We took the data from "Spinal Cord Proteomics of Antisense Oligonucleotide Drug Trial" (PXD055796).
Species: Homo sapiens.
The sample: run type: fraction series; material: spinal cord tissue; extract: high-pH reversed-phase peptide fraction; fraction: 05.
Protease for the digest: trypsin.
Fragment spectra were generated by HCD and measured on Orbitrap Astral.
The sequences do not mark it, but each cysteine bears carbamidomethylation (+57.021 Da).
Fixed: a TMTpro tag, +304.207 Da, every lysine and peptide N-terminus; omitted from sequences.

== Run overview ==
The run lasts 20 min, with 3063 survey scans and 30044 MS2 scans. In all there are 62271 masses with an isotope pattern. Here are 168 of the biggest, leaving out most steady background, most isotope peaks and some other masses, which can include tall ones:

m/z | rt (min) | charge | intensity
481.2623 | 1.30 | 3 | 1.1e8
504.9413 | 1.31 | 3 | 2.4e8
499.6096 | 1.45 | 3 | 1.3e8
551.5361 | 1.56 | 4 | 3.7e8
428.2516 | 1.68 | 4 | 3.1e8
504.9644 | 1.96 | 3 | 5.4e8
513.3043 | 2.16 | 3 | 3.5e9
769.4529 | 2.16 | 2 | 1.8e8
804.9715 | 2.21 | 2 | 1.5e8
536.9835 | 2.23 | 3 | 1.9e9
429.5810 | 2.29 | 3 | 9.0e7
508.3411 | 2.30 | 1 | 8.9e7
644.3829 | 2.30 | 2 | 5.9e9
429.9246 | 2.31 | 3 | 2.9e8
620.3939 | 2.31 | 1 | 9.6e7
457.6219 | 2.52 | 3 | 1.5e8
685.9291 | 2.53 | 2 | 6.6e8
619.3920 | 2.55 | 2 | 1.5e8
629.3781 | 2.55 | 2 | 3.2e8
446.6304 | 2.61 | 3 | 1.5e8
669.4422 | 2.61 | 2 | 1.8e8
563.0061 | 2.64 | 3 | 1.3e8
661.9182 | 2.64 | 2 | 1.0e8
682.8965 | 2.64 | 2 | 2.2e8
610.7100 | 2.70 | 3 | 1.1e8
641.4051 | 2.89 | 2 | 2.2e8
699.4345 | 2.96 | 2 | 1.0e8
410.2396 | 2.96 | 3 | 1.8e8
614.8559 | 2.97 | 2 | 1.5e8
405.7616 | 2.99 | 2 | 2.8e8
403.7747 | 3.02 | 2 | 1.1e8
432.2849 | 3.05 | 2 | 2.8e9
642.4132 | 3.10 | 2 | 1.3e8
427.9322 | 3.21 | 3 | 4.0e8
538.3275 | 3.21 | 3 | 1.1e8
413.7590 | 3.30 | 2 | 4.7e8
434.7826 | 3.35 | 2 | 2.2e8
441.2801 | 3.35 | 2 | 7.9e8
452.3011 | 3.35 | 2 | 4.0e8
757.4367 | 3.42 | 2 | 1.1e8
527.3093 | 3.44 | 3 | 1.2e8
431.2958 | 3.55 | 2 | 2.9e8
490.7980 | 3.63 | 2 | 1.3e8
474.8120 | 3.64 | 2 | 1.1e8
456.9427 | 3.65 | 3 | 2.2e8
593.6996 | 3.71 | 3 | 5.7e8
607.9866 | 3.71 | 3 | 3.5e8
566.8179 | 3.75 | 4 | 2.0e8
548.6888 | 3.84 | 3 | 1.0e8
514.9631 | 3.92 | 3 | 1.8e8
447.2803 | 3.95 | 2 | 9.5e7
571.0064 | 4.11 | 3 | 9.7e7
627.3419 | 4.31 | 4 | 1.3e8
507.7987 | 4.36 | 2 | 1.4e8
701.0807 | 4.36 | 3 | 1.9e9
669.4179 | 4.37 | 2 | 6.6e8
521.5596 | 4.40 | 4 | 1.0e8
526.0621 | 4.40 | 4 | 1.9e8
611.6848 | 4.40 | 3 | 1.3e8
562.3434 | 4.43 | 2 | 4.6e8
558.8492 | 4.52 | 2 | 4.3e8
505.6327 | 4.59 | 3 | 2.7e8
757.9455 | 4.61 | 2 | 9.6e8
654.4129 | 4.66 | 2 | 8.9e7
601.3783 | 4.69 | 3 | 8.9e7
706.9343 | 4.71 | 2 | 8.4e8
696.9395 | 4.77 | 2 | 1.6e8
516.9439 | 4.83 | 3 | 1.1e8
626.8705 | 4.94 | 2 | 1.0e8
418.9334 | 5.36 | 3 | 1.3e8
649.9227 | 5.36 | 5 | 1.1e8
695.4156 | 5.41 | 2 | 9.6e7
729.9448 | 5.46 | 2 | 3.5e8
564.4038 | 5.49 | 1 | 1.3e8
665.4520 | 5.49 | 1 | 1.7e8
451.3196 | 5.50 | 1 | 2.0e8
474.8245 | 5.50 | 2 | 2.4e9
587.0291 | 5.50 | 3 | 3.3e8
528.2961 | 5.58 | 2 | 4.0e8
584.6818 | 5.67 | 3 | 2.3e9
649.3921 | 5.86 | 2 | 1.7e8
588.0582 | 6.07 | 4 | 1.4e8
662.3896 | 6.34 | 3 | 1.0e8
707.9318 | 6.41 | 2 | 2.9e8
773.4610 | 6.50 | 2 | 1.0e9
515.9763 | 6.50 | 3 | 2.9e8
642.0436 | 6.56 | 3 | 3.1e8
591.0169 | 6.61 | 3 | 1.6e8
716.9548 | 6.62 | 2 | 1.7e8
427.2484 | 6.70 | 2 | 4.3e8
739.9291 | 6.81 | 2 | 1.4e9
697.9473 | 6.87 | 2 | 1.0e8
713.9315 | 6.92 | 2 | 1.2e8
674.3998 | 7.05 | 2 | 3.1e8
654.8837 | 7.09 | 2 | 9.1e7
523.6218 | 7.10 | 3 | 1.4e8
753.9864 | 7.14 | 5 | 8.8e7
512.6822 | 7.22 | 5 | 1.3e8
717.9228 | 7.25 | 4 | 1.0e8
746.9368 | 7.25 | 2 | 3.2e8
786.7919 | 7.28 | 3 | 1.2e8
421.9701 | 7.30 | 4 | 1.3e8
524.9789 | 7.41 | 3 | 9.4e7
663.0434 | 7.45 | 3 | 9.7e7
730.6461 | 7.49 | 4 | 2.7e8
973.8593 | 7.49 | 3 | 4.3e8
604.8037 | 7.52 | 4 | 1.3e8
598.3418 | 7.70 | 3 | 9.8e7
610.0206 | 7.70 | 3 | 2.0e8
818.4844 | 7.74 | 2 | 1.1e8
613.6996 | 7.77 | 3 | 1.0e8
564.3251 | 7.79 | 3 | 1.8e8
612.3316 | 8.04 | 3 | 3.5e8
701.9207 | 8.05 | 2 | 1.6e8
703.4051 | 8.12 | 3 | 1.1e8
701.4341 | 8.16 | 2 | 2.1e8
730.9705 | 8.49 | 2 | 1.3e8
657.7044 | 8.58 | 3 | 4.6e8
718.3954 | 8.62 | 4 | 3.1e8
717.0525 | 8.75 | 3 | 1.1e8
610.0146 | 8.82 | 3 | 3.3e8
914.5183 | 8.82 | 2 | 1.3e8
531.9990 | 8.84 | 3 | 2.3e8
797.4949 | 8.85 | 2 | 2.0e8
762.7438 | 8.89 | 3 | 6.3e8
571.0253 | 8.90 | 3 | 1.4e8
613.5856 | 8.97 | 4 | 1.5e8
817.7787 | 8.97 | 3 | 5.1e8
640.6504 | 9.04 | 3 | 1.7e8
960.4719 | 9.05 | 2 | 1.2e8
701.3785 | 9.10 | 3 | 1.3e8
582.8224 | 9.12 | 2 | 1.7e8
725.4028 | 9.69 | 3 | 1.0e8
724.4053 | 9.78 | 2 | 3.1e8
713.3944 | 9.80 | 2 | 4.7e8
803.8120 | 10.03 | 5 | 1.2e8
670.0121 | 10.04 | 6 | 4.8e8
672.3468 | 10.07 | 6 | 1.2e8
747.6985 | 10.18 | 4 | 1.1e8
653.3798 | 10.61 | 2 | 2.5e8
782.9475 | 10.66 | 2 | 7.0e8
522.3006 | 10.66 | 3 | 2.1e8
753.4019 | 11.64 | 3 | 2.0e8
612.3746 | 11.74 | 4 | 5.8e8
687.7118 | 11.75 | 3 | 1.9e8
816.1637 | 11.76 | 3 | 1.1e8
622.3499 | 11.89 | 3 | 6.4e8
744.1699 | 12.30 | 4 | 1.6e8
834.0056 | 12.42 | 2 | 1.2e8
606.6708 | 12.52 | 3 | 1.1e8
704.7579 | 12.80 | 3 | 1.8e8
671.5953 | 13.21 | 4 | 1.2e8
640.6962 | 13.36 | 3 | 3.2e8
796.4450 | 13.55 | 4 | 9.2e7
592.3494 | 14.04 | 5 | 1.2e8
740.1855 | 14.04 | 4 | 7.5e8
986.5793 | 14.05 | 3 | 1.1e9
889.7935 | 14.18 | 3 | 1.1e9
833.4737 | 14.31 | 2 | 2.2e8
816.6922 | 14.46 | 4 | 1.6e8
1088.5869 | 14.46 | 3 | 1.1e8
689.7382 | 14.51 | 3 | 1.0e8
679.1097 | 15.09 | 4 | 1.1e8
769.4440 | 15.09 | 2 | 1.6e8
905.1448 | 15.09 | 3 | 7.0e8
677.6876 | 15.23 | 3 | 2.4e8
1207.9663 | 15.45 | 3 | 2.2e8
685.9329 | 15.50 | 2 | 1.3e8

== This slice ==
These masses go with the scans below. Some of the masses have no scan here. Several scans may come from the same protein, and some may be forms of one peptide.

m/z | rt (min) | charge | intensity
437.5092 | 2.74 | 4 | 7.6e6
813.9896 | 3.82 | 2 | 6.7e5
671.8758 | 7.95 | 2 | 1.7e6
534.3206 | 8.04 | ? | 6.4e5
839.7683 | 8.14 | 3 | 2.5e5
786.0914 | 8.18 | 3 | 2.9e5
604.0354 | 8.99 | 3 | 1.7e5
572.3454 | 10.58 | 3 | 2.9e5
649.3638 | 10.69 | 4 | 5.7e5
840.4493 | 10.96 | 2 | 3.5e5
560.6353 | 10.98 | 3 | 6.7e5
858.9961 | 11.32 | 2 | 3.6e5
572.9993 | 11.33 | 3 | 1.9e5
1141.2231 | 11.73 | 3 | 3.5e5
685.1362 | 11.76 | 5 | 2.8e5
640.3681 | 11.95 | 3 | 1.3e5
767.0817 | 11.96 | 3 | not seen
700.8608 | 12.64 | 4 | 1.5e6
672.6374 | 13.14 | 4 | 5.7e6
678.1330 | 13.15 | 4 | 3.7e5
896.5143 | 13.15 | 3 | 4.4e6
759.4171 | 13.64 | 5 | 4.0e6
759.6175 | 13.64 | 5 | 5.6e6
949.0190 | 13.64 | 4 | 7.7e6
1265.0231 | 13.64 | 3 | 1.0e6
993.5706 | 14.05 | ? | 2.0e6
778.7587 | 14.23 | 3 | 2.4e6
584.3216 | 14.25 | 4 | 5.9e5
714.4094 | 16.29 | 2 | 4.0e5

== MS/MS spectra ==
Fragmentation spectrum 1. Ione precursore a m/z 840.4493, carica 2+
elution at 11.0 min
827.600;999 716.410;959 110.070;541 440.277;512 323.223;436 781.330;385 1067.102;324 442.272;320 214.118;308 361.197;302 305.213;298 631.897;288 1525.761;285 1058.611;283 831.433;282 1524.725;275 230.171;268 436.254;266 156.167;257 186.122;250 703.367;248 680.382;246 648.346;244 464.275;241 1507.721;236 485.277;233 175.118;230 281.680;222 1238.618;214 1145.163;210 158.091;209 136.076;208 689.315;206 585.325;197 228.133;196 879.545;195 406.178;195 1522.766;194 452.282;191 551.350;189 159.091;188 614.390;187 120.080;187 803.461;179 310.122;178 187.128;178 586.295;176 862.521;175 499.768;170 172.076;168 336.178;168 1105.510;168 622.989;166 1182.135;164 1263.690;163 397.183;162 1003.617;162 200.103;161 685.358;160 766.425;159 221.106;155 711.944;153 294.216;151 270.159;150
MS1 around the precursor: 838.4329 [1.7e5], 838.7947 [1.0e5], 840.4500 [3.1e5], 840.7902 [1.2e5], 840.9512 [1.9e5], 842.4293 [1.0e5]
Candidates, best first:
  HMIYDLIEWR (prob. 0.99)
Source protein: Dedicator of cytokinesis protein 1 (DOCK1, Q14185)
Fragment matches: 716.410: y5+; 110.070: imm H; 442.272: b1+; 361.197: y2+; 305.213: cleaved tag; 831.433: y6+; 175.118: y1+; 1238.618: y9+; 158.091: y1-NH3+; 136.076: imm Y; 159.091: imm W; 586.295: y4-NH3+

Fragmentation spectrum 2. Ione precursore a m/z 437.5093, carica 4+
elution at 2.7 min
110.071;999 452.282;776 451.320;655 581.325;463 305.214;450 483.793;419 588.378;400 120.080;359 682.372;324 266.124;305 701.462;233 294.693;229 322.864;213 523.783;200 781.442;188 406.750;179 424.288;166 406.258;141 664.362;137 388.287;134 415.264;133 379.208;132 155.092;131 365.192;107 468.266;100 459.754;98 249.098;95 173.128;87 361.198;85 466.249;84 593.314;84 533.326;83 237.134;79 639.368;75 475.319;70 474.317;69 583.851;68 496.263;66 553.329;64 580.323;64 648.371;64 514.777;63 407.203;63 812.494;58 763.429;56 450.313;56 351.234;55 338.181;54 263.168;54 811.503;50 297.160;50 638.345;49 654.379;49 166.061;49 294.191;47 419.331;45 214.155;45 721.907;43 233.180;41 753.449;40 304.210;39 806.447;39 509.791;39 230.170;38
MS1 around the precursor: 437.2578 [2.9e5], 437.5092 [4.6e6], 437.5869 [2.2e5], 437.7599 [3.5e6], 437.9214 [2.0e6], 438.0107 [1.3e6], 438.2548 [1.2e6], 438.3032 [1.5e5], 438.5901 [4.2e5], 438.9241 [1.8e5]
Candidates, best first:
  FETVHQIHK (prob. 0.99)
Source protein: 55 kDa erythrocyte membrane protein (MPP1, Q00013)
Fragment matches: 110.071: imm H; 452.282: b1+; 451.320: y1+; 581.325: b2+; 305.214: cleaved tag; 483.793: y5++; 588.378: y2+; 120.080: imm F; 682.372: b3+; 266.124: internal-HQ; 701.462: y3+; 294.693: y2++; 322.864: y5+++; 523.783: b6++; 781.442: b4+; 406.750: y4-NH3++; 424.288: a1+; 664.362: b3-H2O+; 415.264: y4++; 379.208: internal-HQI; 365.192: internal-VHQ; 459.754: b5++; 533.326: y6++; 237.134: internal-VH; 639.368: y8-H2O++; 583.851: y7++; 553.329: a2+; 580.323: b7++; 648.371: y8++; 514.777: b6-H2O++; 812.494: y4-NH3+; 763.429: b4-H2O+; 351.234: y3++; 338.181: internal-TVH; 654.379: a3+; 753.449: a4+

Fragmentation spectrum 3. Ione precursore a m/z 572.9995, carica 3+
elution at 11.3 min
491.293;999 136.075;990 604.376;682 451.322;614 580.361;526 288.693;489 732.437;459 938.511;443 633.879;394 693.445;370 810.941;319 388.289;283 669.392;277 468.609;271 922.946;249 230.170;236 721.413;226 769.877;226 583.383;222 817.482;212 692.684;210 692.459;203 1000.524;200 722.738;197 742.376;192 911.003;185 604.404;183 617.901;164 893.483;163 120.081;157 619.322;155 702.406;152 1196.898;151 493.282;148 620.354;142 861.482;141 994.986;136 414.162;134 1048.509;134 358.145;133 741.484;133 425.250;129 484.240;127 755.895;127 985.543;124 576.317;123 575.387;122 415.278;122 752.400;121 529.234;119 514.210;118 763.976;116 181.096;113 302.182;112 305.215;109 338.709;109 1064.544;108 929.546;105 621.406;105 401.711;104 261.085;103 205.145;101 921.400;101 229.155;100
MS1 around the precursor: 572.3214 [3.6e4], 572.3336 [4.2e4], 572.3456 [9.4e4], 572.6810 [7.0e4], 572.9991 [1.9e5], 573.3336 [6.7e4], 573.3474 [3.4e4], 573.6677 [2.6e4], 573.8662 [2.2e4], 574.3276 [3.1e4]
Candidates, best first:
  WIQEYLEK (prob. 0.99)
Source protein: Stromal cell-derived factor 1 (CXCL12, P48061)
Fragment matches: 491.293: b1+; 136.075: imm Y; 604.376: b2+; 451.322: y1+; 580.361: y2+; 732.437: b3+; 693.445: y3+; 493.282: y5++; 861.482: b4+; 985.543: y5+; 305.215: cleaved tag; 338.709: y3-NH3++

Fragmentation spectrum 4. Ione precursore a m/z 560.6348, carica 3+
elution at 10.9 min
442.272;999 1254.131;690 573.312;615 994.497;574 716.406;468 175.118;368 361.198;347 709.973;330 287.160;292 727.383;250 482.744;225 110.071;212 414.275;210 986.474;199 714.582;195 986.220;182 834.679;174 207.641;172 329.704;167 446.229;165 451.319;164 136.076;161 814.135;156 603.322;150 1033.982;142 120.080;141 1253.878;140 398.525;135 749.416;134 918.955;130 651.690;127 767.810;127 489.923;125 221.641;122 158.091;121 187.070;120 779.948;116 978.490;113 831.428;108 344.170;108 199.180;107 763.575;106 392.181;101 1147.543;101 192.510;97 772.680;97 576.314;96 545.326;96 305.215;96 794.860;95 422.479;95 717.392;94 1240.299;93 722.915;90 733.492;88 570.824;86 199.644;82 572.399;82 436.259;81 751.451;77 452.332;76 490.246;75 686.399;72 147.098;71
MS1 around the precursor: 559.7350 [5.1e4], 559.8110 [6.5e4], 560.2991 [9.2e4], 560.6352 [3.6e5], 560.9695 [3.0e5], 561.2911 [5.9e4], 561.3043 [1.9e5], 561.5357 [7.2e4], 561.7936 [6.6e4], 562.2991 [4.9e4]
Same neutral mass as scan 1, in a different charge state and at about the same time. The peaks in common include that scan's b1+, y1+, y2+, y5+ and y6+.
Candidates, best first:
  HMIYDLIEWR (prob. 0.99)
Source protein: Dedicator of cytokinesis protein 1 (DOCK1, Q14185)
Fragment matches: 442.272: b1+; 573.312: b2+; 994.497: y7+; 716.406: y5+; 175.118: y1+; 361.198: y2+; 287.160: b2++; 482.744: b5++; 110.071: imm H; 414.275: a1+; 136.076: imm Y; 603.322: y4+; 221.641: b1++; 158.091: y1-NH3+; 831.428: y6+; 344.170: y2-NH3+; 392.181: internal-IYD; 305.215: cleaved tag; 686.399: b3+

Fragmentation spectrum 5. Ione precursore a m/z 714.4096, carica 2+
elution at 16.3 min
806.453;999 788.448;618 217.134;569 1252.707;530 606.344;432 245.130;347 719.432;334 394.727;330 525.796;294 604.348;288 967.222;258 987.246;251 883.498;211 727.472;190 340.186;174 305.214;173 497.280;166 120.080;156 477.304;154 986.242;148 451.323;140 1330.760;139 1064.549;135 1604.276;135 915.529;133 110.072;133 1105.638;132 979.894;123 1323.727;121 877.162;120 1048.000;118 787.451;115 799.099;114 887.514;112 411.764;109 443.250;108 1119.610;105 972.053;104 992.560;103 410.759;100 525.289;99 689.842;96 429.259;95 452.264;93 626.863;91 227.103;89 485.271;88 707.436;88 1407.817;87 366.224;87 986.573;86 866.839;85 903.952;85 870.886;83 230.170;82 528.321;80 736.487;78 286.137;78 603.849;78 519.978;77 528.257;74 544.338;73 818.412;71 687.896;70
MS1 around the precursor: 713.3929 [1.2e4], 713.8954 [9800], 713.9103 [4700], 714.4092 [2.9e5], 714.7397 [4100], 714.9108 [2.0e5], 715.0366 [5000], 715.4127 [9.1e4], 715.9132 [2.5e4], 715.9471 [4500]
Candidates, best first:
  TAELSPFIVF (prob. 0.50)
Source protein: 55 kDa erythrocyte membrane protein (MPP1, Q00013), if the peptide is right
Fragment matches: 806.453: b5+; 788.448: b5-H2O+; 606.344: b3+; 719.432: b4+; 305.214: cleaved tag; 120.080: imm F; 477.304: b2+

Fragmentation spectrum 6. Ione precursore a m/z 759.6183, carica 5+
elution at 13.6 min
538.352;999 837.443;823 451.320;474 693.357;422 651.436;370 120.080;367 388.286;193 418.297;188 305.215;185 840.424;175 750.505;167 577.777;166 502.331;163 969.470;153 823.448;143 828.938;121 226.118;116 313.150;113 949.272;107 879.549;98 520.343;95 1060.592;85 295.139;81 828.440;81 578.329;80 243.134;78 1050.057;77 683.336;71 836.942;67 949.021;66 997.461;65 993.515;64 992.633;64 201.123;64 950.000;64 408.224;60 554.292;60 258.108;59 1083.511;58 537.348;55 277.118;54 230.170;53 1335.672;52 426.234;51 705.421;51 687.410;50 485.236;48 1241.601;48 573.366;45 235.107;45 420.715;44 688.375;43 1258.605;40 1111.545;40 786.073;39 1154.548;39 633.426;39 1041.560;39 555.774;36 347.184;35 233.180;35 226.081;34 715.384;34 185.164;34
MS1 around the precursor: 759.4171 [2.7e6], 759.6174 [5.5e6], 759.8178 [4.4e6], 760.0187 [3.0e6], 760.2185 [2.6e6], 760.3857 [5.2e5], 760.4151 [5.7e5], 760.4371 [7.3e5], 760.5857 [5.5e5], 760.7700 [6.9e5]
Candidates, best first:
  ICDFENASKPQSIQESTGSIIEVLSK selected as M+1 (prob. 0.99)
Source protein: Peroxisomal multifunctional enzyme type 2 (HSD17B4, P51659)
Fragment matches: 538.352: y2+; 837.443: b9++; 451.320: y1+; 693.357: b3+; 651.436: y3+; 120.080: imm F; 418.297: b1+; 305.215: cleaved tag; 840.424: b4+; 750.505: y4+; 969.470: b5+; 828.938: b9-NH3++; 226.118: internal-PQ; 313.150: internal-PQS; 949.272: parent++++ 13C; 879.549: y5+; 520.343: y2-H2O+; 1060.592: y17++; 295.139: internal-PQS-H2O; 828.440: b9-H2O++; 578.329: b2+; 243.134: internal-IE; 1050.057: b13++; 683.336: internal-PQSIQE; 949.021: parent++++; 993.515: b12++; 992.633: y6+; 201.123: internal-SI; 950.000: b11++; 554.292: internal-PQSIQ; 258.108: internal-QE; 1083.511: b6+; 277.118: internal-FE; 1335.672: b19-H2O++; 426.234: internal-PQSI; 705.421: internal-NASK; 1154.548: b7+; 633.426: y3-H2O+

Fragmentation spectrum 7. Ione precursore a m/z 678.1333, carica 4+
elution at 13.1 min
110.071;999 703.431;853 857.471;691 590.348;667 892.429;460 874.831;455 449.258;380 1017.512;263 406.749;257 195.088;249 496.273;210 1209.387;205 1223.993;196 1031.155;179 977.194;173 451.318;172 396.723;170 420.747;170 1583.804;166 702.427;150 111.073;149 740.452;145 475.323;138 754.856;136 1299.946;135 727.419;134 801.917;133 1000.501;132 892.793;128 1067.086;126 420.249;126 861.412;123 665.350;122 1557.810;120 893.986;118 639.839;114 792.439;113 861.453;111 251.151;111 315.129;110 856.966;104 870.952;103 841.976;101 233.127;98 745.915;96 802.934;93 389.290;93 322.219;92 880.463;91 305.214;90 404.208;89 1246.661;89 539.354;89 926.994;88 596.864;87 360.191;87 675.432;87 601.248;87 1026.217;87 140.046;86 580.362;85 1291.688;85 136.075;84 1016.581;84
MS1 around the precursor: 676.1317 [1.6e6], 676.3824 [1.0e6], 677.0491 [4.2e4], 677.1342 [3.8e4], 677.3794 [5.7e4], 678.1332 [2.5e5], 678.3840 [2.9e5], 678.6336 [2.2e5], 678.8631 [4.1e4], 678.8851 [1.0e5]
Candidates, best first: none found

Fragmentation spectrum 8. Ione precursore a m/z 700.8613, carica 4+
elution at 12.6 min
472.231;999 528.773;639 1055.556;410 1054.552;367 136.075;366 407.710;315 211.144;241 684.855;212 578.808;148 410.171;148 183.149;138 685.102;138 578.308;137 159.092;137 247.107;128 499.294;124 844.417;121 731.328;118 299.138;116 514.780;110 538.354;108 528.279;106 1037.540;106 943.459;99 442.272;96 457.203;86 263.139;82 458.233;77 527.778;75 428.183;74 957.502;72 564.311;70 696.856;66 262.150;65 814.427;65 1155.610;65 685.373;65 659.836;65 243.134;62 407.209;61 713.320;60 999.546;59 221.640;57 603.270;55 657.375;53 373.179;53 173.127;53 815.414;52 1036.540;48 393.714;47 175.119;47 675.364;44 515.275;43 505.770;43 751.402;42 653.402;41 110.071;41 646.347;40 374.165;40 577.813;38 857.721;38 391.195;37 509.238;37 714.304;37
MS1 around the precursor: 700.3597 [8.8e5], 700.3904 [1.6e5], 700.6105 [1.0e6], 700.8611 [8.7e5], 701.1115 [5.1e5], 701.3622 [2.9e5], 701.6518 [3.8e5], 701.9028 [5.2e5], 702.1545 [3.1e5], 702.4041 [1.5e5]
Candidates, best first:
  HGWEELVYYTVPLIQEM[+15.9949]ESR selected as M+1 (prob. 0.80)
  HGWEELVYYTVP[+15.9949]LIQEMESR selected as M+1 (prob. 0.05)
Too few site-determining ions to place the modification firmly.
Source protein: Protein NipSnap homolog 2 (NIPSNAP2, O75323)
Fragment matches (best match): 472.231: b5++; 528.773: b6++; 1055.556: y9-CH4SO+ 13C; 1054.552: y9-CH4SO+; 136.075: imm Y; 407.710: b4++; 211.144: internal-PL; 578.808: b7++ 13C; 410.171: internal-YYT-H2O; 183.149: internal-PL-CO; 578.308: b7++; 159.092: imm W; 499.294: b2+; 844.417: y7-CH4SO+; 731.328: y6-CH4SO+; 943.459: b5+; 442.272: b1+; 263.139: internal-VY; 428.183: internal-YYT; 957.502: y8-CH4SO+; 262.150: y2+; 1155.610: b7+; 685.373: b3+; 659.836: b8++; 243.134: internal-EL; 221.640: b1++; 603.270: y5-CH4SO+; 657.375: a3+; 373.179: y3-H2O+; 175.119: y1+; 110.071: imm H; 374.165: y3-NH3+; 391.195: y3+

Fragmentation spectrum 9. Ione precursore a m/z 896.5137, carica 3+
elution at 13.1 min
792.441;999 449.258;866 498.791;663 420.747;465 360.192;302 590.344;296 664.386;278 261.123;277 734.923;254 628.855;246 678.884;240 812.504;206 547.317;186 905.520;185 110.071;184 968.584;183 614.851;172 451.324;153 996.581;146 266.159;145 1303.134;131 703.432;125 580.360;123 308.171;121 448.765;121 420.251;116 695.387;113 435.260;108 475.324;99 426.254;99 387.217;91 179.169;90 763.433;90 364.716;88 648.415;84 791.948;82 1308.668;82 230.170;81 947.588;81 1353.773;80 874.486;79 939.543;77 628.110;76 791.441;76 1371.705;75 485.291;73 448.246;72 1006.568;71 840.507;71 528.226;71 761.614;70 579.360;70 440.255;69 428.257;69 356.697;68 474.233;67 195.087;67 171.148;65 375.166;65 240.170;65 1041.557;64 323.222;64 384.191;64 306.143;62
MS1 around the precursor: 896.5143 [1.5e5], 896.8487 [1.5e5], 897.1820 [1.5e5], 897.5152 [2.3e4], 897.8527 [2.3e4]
Candidates, best first:
  GIDIHGVPYVINVTLPDEK (prob. 0.99)
Source protein: ATP-dependent RNA helicase DDX1 (DDX1, Q92499)
Fragment matches: 792.441: y4+; 449.258: b6++; 498.791: b7++; 420.747: b5++; 360.192: internal-VPY; 590.344: b3+; 261.123: internal-PY; 734.923: b11++; 628.855: b9++; 547.317: b8++; 905.520: y5+; 110.071: imm H; 968.584: a7+; 451.324: y1+; 996.581: b7+; 703.432: b4+; 580.360: y2+; 308.171: internal-IHG; 695.387: y3+; 475.324: b2+; 791.948: b12++; 939.543: b15-H2O++; 1006.568: y6+; 440.255: b6-H2O++; 195.087: internal-HG

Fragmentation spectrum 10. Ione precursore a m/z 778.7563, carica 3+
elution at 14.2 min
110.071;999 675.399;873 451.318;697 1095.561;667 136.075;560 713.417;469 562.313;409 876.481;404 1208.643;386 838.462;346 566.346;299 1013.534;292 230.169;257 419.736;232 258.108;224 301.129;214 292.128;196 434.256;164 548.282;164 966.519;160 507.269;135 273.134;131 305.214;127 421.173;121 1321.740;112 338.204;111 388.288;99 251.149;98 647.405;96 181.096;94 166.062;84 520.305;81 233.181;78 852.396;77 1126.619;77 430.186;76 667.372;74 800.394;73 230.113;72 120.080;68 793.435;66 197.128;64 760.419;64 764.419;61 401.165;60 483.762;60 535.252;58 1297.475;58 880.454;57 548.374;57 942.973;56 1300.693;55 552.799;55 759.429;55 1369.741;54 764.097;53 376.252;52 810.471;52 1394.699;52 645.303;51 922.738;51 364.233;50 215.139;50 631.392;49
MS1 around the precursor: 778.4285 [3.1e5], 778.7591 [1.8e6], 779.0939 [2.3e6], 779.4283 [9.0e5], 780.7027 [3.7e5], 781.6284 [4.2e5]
Candidates, best first:
  EQLYQEIIHYFDK (prob. 0.99)
Source protein: Dedicator of cytokinesis protein 1 (DOCK1, Q14185)
Fragment matches: 110.071: imm H; 675.399: b3+; 451.318: y1+; 1095.561: b6+; 136.075: imm Y; 713.417: y3+; 562.313: b2+; 876.481: y4+; 1208.643: b7+; 838.462: b4+; 566.346: y2+; 1013.534: y5+; 258.108: internal-QE; 301.129: internal-HY; 292.128: internal-YQ; 434.256: b1+; 966.519: b5+; 507.269: y5++; 273.134: internal-HY-CO; 305.214: cleaved tag; 421.173: internal-YQE; 1321.740: b8+; 251.149: internal-IH; 647.405: a3+; 1126.619: y6+; 230.113: internal-QE-CO; 120.080: imm F; 810.471: a4+; 364.233: internal-IIH

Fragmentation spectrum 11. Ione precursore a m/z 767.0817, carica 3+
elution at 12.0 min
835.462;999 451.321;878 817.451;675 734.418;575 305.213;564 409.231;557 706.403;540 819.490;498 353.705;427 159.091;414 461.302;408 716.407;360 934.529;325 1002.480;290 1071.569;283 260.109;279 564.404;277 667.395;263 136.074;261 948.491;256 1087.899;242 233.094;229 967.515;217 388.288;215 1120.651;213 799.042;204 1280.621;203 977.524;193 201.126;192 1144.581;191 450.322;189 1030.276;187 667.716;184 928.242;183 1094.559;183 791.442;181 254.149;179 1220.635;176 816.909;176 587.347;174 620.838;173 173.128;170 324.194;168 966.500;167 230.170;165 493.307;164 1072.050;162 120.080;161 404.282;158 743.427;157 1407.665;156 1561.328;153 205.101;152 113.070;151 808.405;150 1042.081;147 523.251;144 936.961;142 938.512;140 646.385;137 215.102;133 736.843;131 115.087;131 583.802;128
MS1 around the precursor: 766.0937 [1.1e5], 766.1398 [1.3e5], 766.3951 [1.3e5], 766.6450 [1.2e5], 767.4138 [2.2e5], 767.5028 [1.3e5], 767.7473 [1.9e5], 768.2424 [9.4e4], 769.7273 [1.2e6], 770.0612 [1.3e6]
Candidates, best first: no reliable match

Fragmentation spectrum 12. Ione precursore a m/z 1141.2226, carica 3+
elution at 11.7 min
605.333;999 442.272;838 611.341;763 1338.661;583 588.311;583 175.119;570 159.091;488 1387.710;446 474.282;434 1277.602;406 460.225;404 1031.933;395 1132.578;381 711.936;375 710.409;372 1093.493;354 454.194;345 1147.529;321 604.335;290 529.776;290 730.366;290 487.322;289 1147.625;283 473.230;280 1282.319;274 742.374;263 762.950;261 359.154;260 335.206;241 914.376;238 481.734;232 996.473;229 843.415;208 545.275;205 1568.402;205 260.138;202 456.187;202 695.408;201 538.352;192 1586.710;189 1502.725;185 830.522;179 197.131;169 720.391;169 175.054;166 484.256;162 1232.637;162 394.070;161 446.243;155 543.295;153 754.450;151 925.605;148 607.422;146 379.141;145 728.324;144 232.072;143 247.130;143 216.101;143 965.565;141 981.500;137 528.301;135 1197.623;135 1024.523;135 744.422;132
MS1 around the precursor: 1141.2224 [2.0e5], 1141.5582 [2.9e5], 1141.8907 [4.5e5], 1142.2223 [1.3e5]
Candidates, best first:
  HYPCTLVGTWNTWYGEQDQAVHLWR (prob. 0.90)
Source protein: Protein NipSnap homolog 2 (NIPSNAP2, O75323)
Fragment matches: 605.333: b2+; 442.272: b1+; 611.341: y4+; 1338.661: y11+; 588.311: b7++; 175.119: y1+; 159.091: imm W; 474.282: y3+; 710.409: y5+; 529.776: b6-H2O++; 473.230: b5-H2O++; 1232.637: b8+; 1024.523: y8+

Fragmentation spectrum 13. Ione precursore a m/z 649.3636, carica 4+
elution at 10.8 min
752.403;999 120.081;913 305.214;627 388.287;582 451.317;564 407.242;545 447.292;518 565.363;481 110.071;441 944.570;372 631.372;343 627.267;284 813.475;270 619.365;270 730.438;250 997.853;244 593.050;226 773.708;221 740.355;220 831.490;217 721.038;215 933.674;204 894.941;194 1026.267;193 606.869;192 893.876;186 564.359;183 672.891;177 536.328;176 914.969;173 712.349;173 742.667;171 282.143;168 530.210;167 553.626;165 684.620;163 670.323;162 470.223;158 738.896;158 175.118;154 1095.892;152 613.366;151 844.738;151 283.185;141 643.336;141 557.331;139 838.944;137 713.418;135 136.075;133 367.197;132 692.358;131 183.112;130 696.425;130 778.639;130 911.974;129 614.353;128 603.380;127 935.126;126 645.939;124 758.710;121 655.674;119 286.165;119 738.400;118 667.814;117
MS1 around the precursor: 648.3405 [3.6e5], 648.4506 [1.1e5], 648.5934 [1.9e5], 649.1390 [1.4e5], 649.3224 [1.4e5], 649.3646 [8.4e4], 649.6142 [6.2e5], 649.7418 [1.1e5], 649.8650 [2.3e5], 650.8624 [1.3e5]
Candidates, best first:
  AAPSVTLFPPSSEELQANK (prob. 0.90)
Source protein: Immunoglobulin lambda constant 2 (IGLC2, P0DOY2) (or a close relative)
Fragment matches: 752.403: y11++; 120.081: imm F; 305.214: cleaved tag; 451.317: y1+; 447.292: b2+; 565.363: y2+; 944.570: b7+; 631.372: b4+; 813.475: b6-H2O+; 730.438: b5+; 831.490: b6+; 282.143: internal-PPS; 530.210: internal-PSSEE; 613.366: b4-H2O+; 283.185: y2++; 603.380: a4+

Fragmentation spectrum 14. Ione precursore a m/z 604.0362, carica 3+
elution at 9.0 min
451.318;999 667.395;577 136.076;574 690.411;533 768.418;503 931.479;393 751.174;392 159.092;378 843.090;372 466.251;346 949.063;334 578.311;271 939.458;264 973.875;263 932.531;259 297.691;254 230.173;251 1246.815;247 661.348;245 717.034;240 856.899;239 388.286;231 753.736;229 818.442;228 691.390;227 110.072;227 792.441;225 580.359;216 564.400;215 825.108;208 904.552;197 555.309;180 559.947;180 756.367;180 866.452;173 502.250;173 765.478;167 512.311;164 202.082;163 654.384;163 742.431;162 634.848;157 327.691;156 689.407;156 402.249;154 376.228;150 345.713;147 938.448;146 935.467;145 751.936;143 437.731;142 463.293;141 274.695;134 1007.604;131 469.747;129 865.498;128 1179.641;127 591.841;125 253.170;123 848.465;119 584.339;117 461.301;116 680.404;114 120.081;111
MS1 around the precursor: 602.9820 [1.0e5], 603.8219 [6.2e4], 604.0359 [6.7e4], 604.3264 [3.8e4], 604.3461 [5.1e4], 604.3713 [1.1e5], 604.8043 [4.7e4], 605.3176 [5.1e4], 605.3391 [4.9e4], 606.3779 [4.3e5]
Candidates, best first:
  TVANLELSNIK (prob. 0.99)
Source protein: Toll-like receptor 1 (TLR1, Q15399)
Fragment matches: 451.318: y1+; 690.411: b4+; 932.531: b6+; 564.400: y2+; 765.478: y4+; 1007.604: y6+

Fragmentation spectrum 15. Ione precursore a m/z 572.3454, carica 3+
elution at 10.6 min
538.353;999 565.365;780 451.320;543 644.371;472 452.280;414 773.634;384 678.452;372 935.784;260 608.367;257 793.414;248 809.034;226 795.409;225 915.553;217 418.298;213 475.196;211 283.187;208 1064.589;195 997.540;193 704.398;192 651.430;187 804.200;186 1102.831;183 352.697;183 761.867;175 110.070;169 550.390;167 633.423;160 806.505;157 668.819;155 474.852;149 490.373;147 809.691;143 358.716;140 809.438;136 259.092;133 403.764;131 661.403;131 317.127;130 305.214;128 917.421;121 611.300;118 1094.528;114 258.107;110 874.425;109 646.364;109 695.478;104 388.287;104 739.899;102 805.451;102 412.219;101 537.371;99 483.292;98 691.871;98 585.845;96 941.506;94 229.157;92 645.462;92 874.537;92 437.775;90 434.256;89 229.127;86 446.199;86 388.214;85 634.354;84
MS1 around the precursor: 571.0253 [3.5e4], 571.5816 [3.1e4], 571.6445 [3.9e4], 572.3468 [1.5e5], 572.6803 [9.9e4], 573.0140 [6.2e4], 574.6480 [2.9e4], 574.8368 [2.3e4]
Candidates, best first:
  FLLQEEISK (prob. 0.99)
Source protein: Caspase-8 (CASP8, Q14790)
Fragment matches: 538.353: y2+; 565.365: b2+; 451.320: y1+; 452.280: b1+; 678.452: b3+; 1064.589: b6+; 651.430: y3+; 633.423: y3-H2O+; 806.505: b4+; 305.214: cleaved tag; 537.371: a2+

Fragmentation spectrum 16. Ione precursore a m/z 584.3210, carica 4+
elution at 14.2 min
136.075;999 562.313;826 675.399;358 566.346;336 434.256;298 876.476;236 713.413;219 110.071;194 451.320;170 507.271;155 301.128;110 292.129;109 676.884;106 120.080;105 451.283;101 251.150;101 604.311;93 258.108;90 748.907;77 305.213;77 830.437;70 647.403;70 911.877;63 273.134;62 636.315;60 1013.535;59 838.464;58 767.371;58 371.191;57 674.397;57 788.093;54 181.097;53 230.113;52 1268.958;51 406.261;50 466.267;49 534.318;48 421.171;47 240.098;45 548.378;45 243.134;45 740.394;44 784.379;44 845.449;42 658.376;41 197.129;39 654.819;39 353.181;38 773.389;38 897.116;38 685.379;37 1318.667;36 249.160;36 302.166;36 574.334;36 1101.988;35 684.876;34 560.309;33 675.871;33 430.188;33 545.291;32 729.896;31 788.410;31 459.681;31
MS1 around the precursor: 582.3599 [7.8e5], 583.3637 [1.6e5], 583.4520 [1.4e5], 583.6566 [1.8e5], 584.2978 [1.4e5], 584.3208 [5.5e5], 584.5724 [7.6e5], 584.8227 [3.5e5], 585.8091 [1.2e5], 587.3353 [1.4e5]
The same neutral mass as scan 10, at another charge and at about the same time. The peaks in common include scan 10's b3+, b4+, y1+, y2+, y3+, y4+, y5+ and y5++.
Candidates, best first:
  EQLYQEIIHYFDK (prob. 0.99)
Source protein: Dedicator of cytokinesis protein 1 (DOCK1, Q14185)
Fragment matches: 136.075: imm Y; 562.313: b2+; 675.399: b3+; 566.346: y2+; 434.256: b1+; 876.476: y4+; 713.413: y3+; 110.071: imm H; 451.320: y1+; 507.271: y5++; 301.128: internal-HY; 292.129: internal-YQ; 120.080: imm F; 251.150: internal-IH; 258.108: internal-QE; 748.907: y9++; 305.213: cleaved tag; 830.437: y10++; 647.403: a3+; 273.134: internal-HY-CO; 1013.535: y5+; 838.464: b4+; 371.191: internal-QEI; 230.113: internal-QE-CO; 406.261: a1+; 534.318: a2+; 421.171: internal-YQE; 240.098: internal-QE-H2O; 243.134: internal-EI; 740.394: y9-NH3++; 658.376: b3-NH3+; 353.181: internal-QEI-H2O; 685.379: y8++ 13C; 684.876: y8++; 675.871: y8-H2O++; 545.291: b2-NH3+; 729.896: b9++

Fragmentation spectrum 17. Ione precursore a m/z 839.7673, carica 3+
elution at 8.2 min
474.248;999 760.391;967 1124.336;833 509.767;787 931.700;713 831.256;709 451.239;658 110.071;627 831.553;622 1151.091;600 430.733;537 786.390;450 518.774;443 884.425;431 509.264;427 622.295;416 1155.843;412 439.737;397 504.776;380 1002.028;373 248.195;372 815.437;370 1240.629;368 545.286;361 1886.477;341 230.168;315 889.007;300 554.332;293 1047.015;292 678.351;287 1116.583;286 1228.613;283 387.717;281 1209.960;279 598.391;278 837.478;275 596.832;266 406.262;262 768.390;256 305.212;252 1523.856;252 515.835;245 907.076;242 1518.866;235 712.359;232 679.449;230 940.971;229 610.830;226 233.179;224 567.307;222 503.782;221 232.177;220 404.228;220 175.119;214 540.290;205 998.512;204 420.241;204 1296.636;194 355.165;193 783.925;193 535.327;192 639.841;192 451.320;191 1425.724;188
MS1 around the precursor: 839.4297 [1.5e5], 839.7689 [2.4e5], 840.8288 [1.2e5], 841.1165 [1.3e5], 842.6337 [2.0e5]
Candidates, best first:
  TFHTSSAAIGNQLYVFGGGER selected as M+1 (prob. 0.85)
Source protein: Rab9 effector protein with kelch motifs (RABEPK, Q7Z6M1)
Fragment matches: 474.248: b6-H2O++; 760.391: b12++; 509.767: b7-H2O++; 110.071: imm H; 430.733: b5-H2O++; 518.774: b7++; 884.425: y8+; 622.295: y6+; 439.737: b5++; 545.286: b8-H2O++; 1047.015: y20-H2O++; 406.262: b1+; 305.212: cleaved tag; 610.830: b9++; 175.119: y1+; 1296.636: y12+; 535.327: b2-H2O+

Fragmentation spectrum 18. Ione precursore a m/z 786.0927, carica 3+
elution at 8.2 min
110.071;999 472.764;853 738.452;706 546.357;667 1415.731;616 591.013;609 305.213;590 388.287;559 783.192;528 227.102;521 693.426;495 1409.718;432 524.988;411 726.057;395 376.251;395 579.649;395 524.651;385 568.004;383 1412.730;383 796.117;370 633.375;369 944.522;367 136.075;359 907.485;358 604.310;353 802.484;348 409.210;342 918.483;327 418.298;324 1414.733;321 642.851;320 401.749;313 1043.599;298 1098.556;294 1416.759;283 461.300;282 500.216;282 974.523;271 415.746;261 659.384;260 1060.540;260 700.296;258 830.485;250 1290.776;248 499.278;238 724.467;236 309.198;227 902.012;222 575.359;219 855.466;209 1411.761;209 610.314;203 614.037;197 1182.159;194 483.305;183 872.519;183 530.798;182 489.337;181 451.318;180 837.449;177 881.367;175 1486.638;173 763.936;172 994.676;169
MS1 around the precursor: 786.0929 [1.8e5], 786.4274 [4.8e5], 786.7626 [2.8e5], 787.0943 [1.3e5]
Candidates, best first:
  LQFHNVKPECLEAY (prob. 0.99)
Source protein: Protein NipSnap homolog 2 (NIPSNAP2, O75323)
Fragment matches: 110.071: imm H; 472.764: b5++; 738.452: b7++; 546.357: b2+; 305.213: cleaved tag; 693.426: b3+; 1412.730: y9+; 944.522: b5+; 136.075: imm Y; 604.310: y12+++; 802.484: a4+; 418.298: b1+; 1043.599: b6+; 500.216: internal-PECL; 415.746: b4++; 700.296: internal-PECLEA; 830.485: b4+; 881.367: y7+

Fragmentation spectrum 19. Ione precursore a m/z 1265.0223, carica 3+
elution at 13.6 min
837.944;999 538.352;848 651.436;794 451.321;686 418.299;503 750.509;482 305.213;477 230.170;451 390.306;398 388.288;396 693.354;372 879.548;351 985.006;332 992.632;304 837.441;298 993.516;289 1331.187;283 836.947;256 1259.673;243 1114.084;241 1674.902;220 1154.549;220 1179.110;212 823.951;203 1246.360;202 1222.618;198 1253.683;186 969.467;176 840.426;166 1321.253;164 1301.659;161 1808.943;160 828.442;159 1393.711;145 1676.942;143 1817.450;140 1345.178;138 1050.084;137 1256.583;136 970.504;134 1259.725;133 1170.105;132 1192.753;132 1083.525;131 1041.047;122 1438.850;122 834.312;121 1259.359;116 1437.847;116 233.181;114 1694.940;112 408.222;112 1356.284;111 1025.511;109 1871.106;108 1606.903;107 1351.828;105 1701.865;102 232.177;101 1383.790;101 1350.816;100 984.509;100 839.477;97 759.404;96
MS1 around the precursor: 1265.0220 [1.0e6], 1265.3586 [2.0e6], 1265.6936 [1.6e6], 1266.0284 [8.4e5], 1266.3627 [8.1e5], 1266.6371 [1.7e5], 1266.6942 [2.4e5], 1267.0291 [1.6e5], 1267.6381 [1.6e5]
Candidates, best first:
  ICDFENASKPQSIQESTGSIIEVLSK (prob. 0.99)
Source protein: Peroxisomal multifunctional enzyme type 2 (HSD17B4, P51659)
Fragment matches: 538.352: y2+; 651.436: y3+; 451.321: y1+; 418.299: b1+; 750.509: y4+; 305.213: cleaved tag; 390.306: a1+; 693.354: b3+; 879.548: y5+; 985.006: b12-NH3++; 992.632: y6+; 837.441: b9++; 993.516: b12++; 1114.084: b14++; 1154.549: b7+; 969.467: b5+; 840.426: b4+; 828.442: b9-H2O++; 1676.942: y13-H2O+; 1170.105: b15-NH3++; 1192.753: y8+; 1041.047: b13-H2O++; 1438.850: y11+ 13C; 1437.847: y11+; 1694.940: y13+; 1351.828: y10+ 13C; 1350.816: y10+; 984.509: b12-H2O++

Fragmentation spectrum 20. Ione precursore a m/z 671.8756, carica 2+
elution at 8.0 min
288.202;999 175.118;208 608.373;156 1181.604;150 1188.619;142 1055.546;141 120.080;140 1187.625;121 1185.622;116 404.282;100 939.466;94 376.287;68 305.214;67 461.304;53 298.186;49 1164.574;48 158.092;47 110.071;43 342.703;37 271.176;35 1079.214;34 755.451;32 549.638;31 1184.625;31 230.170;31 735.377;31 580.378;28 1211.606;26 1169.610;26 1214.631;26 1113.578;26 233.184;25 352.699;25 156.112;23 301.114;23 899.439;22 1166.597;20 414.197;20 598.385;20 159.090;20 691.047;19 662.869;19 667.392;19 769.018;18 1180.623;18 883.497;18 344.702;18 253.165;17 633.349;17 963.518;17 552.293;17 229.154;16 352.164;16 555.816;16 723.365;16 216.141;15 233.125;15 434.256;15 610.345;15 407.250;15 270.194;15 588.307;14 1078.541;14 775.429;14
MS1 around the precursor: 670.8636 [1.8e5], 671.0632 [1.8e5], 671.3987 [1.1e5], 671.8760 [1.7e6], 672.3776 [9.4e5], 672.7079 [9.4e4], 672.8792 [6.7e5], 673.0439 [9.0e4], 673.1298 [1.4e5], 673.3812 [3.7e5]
Candidates, best first:
  VGFFQGDIR (prob. 0.99)
Source protein: Long-chain-fatty-acid--CoA ligase 6 (ACSL6, Q9UKU0) (or a close relative)
Fragment matches: 288.202: y2+; 175.118: y1+; 608.373: b3+; 1055.546: b7+; 120.080: imm F; 404.282: b1+; 939.466: y8+; 376.287: a1+; 305.214: cleaved tag; 461.304: b2+; 158.092: y1-NH3+; 271.176: y2-NH3+; 735.377: y6+; 580.378: a3+; 301.114: internal-QGD; 414.197: internal-QGDI; 662.869: parent-H2O++; 883.497: b5+; 352.164: internal-GFF; 270.194: y2-H2O+; 588.307: y5+

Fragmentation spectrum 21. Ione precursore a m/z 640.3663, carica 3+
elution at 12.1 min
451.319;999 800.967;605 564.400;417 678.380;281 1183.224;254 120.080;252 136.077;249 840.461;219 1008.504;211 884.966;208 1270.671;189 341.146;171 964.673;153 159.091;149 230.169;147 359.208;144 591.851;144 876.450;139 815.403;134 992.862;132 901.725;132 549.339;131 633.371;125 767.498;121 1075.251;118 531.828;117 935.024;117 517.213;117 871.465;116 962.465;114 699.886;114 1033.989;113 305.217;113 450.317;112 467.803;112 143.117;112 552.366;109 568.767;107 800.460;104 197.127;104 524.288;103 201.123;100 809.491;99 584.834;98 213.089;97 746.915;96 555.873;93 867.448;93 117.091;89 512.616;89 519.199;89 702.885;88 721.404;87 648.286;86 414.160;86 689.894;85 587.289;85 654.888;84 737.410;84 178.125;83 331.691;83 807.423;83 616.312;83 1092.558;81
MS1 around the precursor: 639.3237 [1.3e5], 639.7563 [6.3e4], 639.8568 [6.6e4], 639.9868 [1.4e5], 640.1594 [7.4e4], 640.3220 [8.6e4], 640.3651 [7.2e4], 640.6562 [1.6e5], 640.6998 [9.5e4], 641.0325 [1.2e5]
Candidates, best first:
  MLEESNLSFLK (prob. 0.99)
Source protein: Caspase-8 (CASP8, Q14790)
Fragment matches: 451.319: y1+; 564.400: y2+; 678.380: b3+; 120.080: imm F; 1008.504: b6+; 876.450: b5-H2O+; 549.339: b2+; 305.217: cleaved tag; 807.423: b4+

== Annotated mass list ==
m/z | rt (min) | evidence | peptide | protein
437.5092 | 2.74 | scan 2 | FETVHQIHK | MPP1
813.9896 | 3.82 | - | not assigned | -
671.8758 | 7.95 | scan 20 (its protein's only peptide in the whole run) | VGFFQGDIR | ACSL6 (or a close relative) (rests on one peptide)
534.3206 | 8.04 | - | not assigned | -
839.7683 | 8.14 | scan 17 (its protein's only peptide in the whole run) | TFHTSSAAIGNQLYVFGGGER selected as M+1 | RABEPK (rests on one peptide)
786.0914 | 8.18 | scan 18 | LQFHNVKPECLEAY | NIPSNAP2
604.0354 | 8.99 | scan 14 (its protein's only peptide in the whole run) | TVANLELSNIK | TLR1 (rests on one peptide)
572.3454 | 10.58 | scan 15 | FLLQEEISK | CASP8
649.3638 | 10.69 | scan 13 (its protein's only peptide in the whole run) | AAPSVTLFPPSSEELQANK | IGLC2 (or a close relative) (rests on one peptide)
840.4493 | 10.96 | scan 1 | HMIYDLIEWR | DOCK1
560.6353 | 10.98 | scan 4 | HMIYDLIEWR | DOCK1
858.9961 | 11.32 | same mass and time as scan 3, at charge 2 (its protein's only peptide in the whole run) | WIQEYLEK | CXCL12 (rests on one peptide)
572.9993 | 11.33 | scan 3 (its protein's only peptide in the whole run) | WIQEYLEK | CXCL12 (rests on one peptide)
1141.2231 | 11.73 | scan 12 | HYPCTLVGTWNTWYGEQDQAVHLWR | NIPSNAP2
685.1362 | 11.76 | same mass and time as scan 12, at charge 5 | HYPCTLVGTWNTWYGEQDQAVHLWR | NIPSNAP2
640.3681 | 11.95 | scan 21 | MLEESNLSFLK | CASP8
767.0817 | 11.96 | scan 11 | not assigned | -
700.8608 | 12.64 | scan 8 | HGWEELVYYTVPLIQEM[+15.9949]ESR selected as M+1 (site uncertain) | NIPSNAP2
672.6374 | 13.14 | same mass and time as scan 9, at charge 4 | GIDIHGVPYVINVTLPDEK | DDX1
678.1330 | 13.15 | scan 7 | not assigned | -
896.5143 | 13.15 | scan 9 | GIDIHGVPYVINVTLPDEK | DDX1
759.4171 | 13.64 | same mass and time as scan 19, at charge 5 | ICDFENASKPQSIQESTGSIIEVLSK | HSD17B4
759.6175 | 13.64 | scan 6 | ICDFENASKPQSIQESTGSIIEVLSK selected as M+1 | HSD17B4
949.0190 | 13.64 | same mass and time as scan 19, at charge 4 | ICDFENASKPQSIQESTGSIIEVLSK | HSD17B4
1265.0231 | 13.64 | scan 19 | ICDFENASKPQSIQESTGSIIEVLSK | HSD17B4
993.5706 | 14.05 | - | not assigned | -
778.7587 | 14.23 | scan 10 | EQLYQEIIHYFDK | DOCK1
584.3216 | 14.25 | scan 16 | EQLYQEIIHYFDK | DOCK1
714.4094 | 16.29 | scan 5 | TAELSPFIVF (uncertain) | MPP1, if the peptide is right

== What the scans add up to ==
- Scans 1, 4, 10 and 16: 2 peptides of Dedicator of cytokinesis protein 1 (DOCK1, Q14185). These scans cover residues 120-129 and 1274-1286 of its 1865 residues.
- Scans 8, 12 and 18: 3 peptides of Protein NipSnap homolog 2 (NIPSNAP2, O75323). These scans cover residues 76-89, 105-129 and 256-275 of its 286 residues.
- Scans 15 and 21: 2 peptides of Caspase-8 (CASP8, Q14790). These scans cover residues 53-63 and 122-130 of its 479 residues.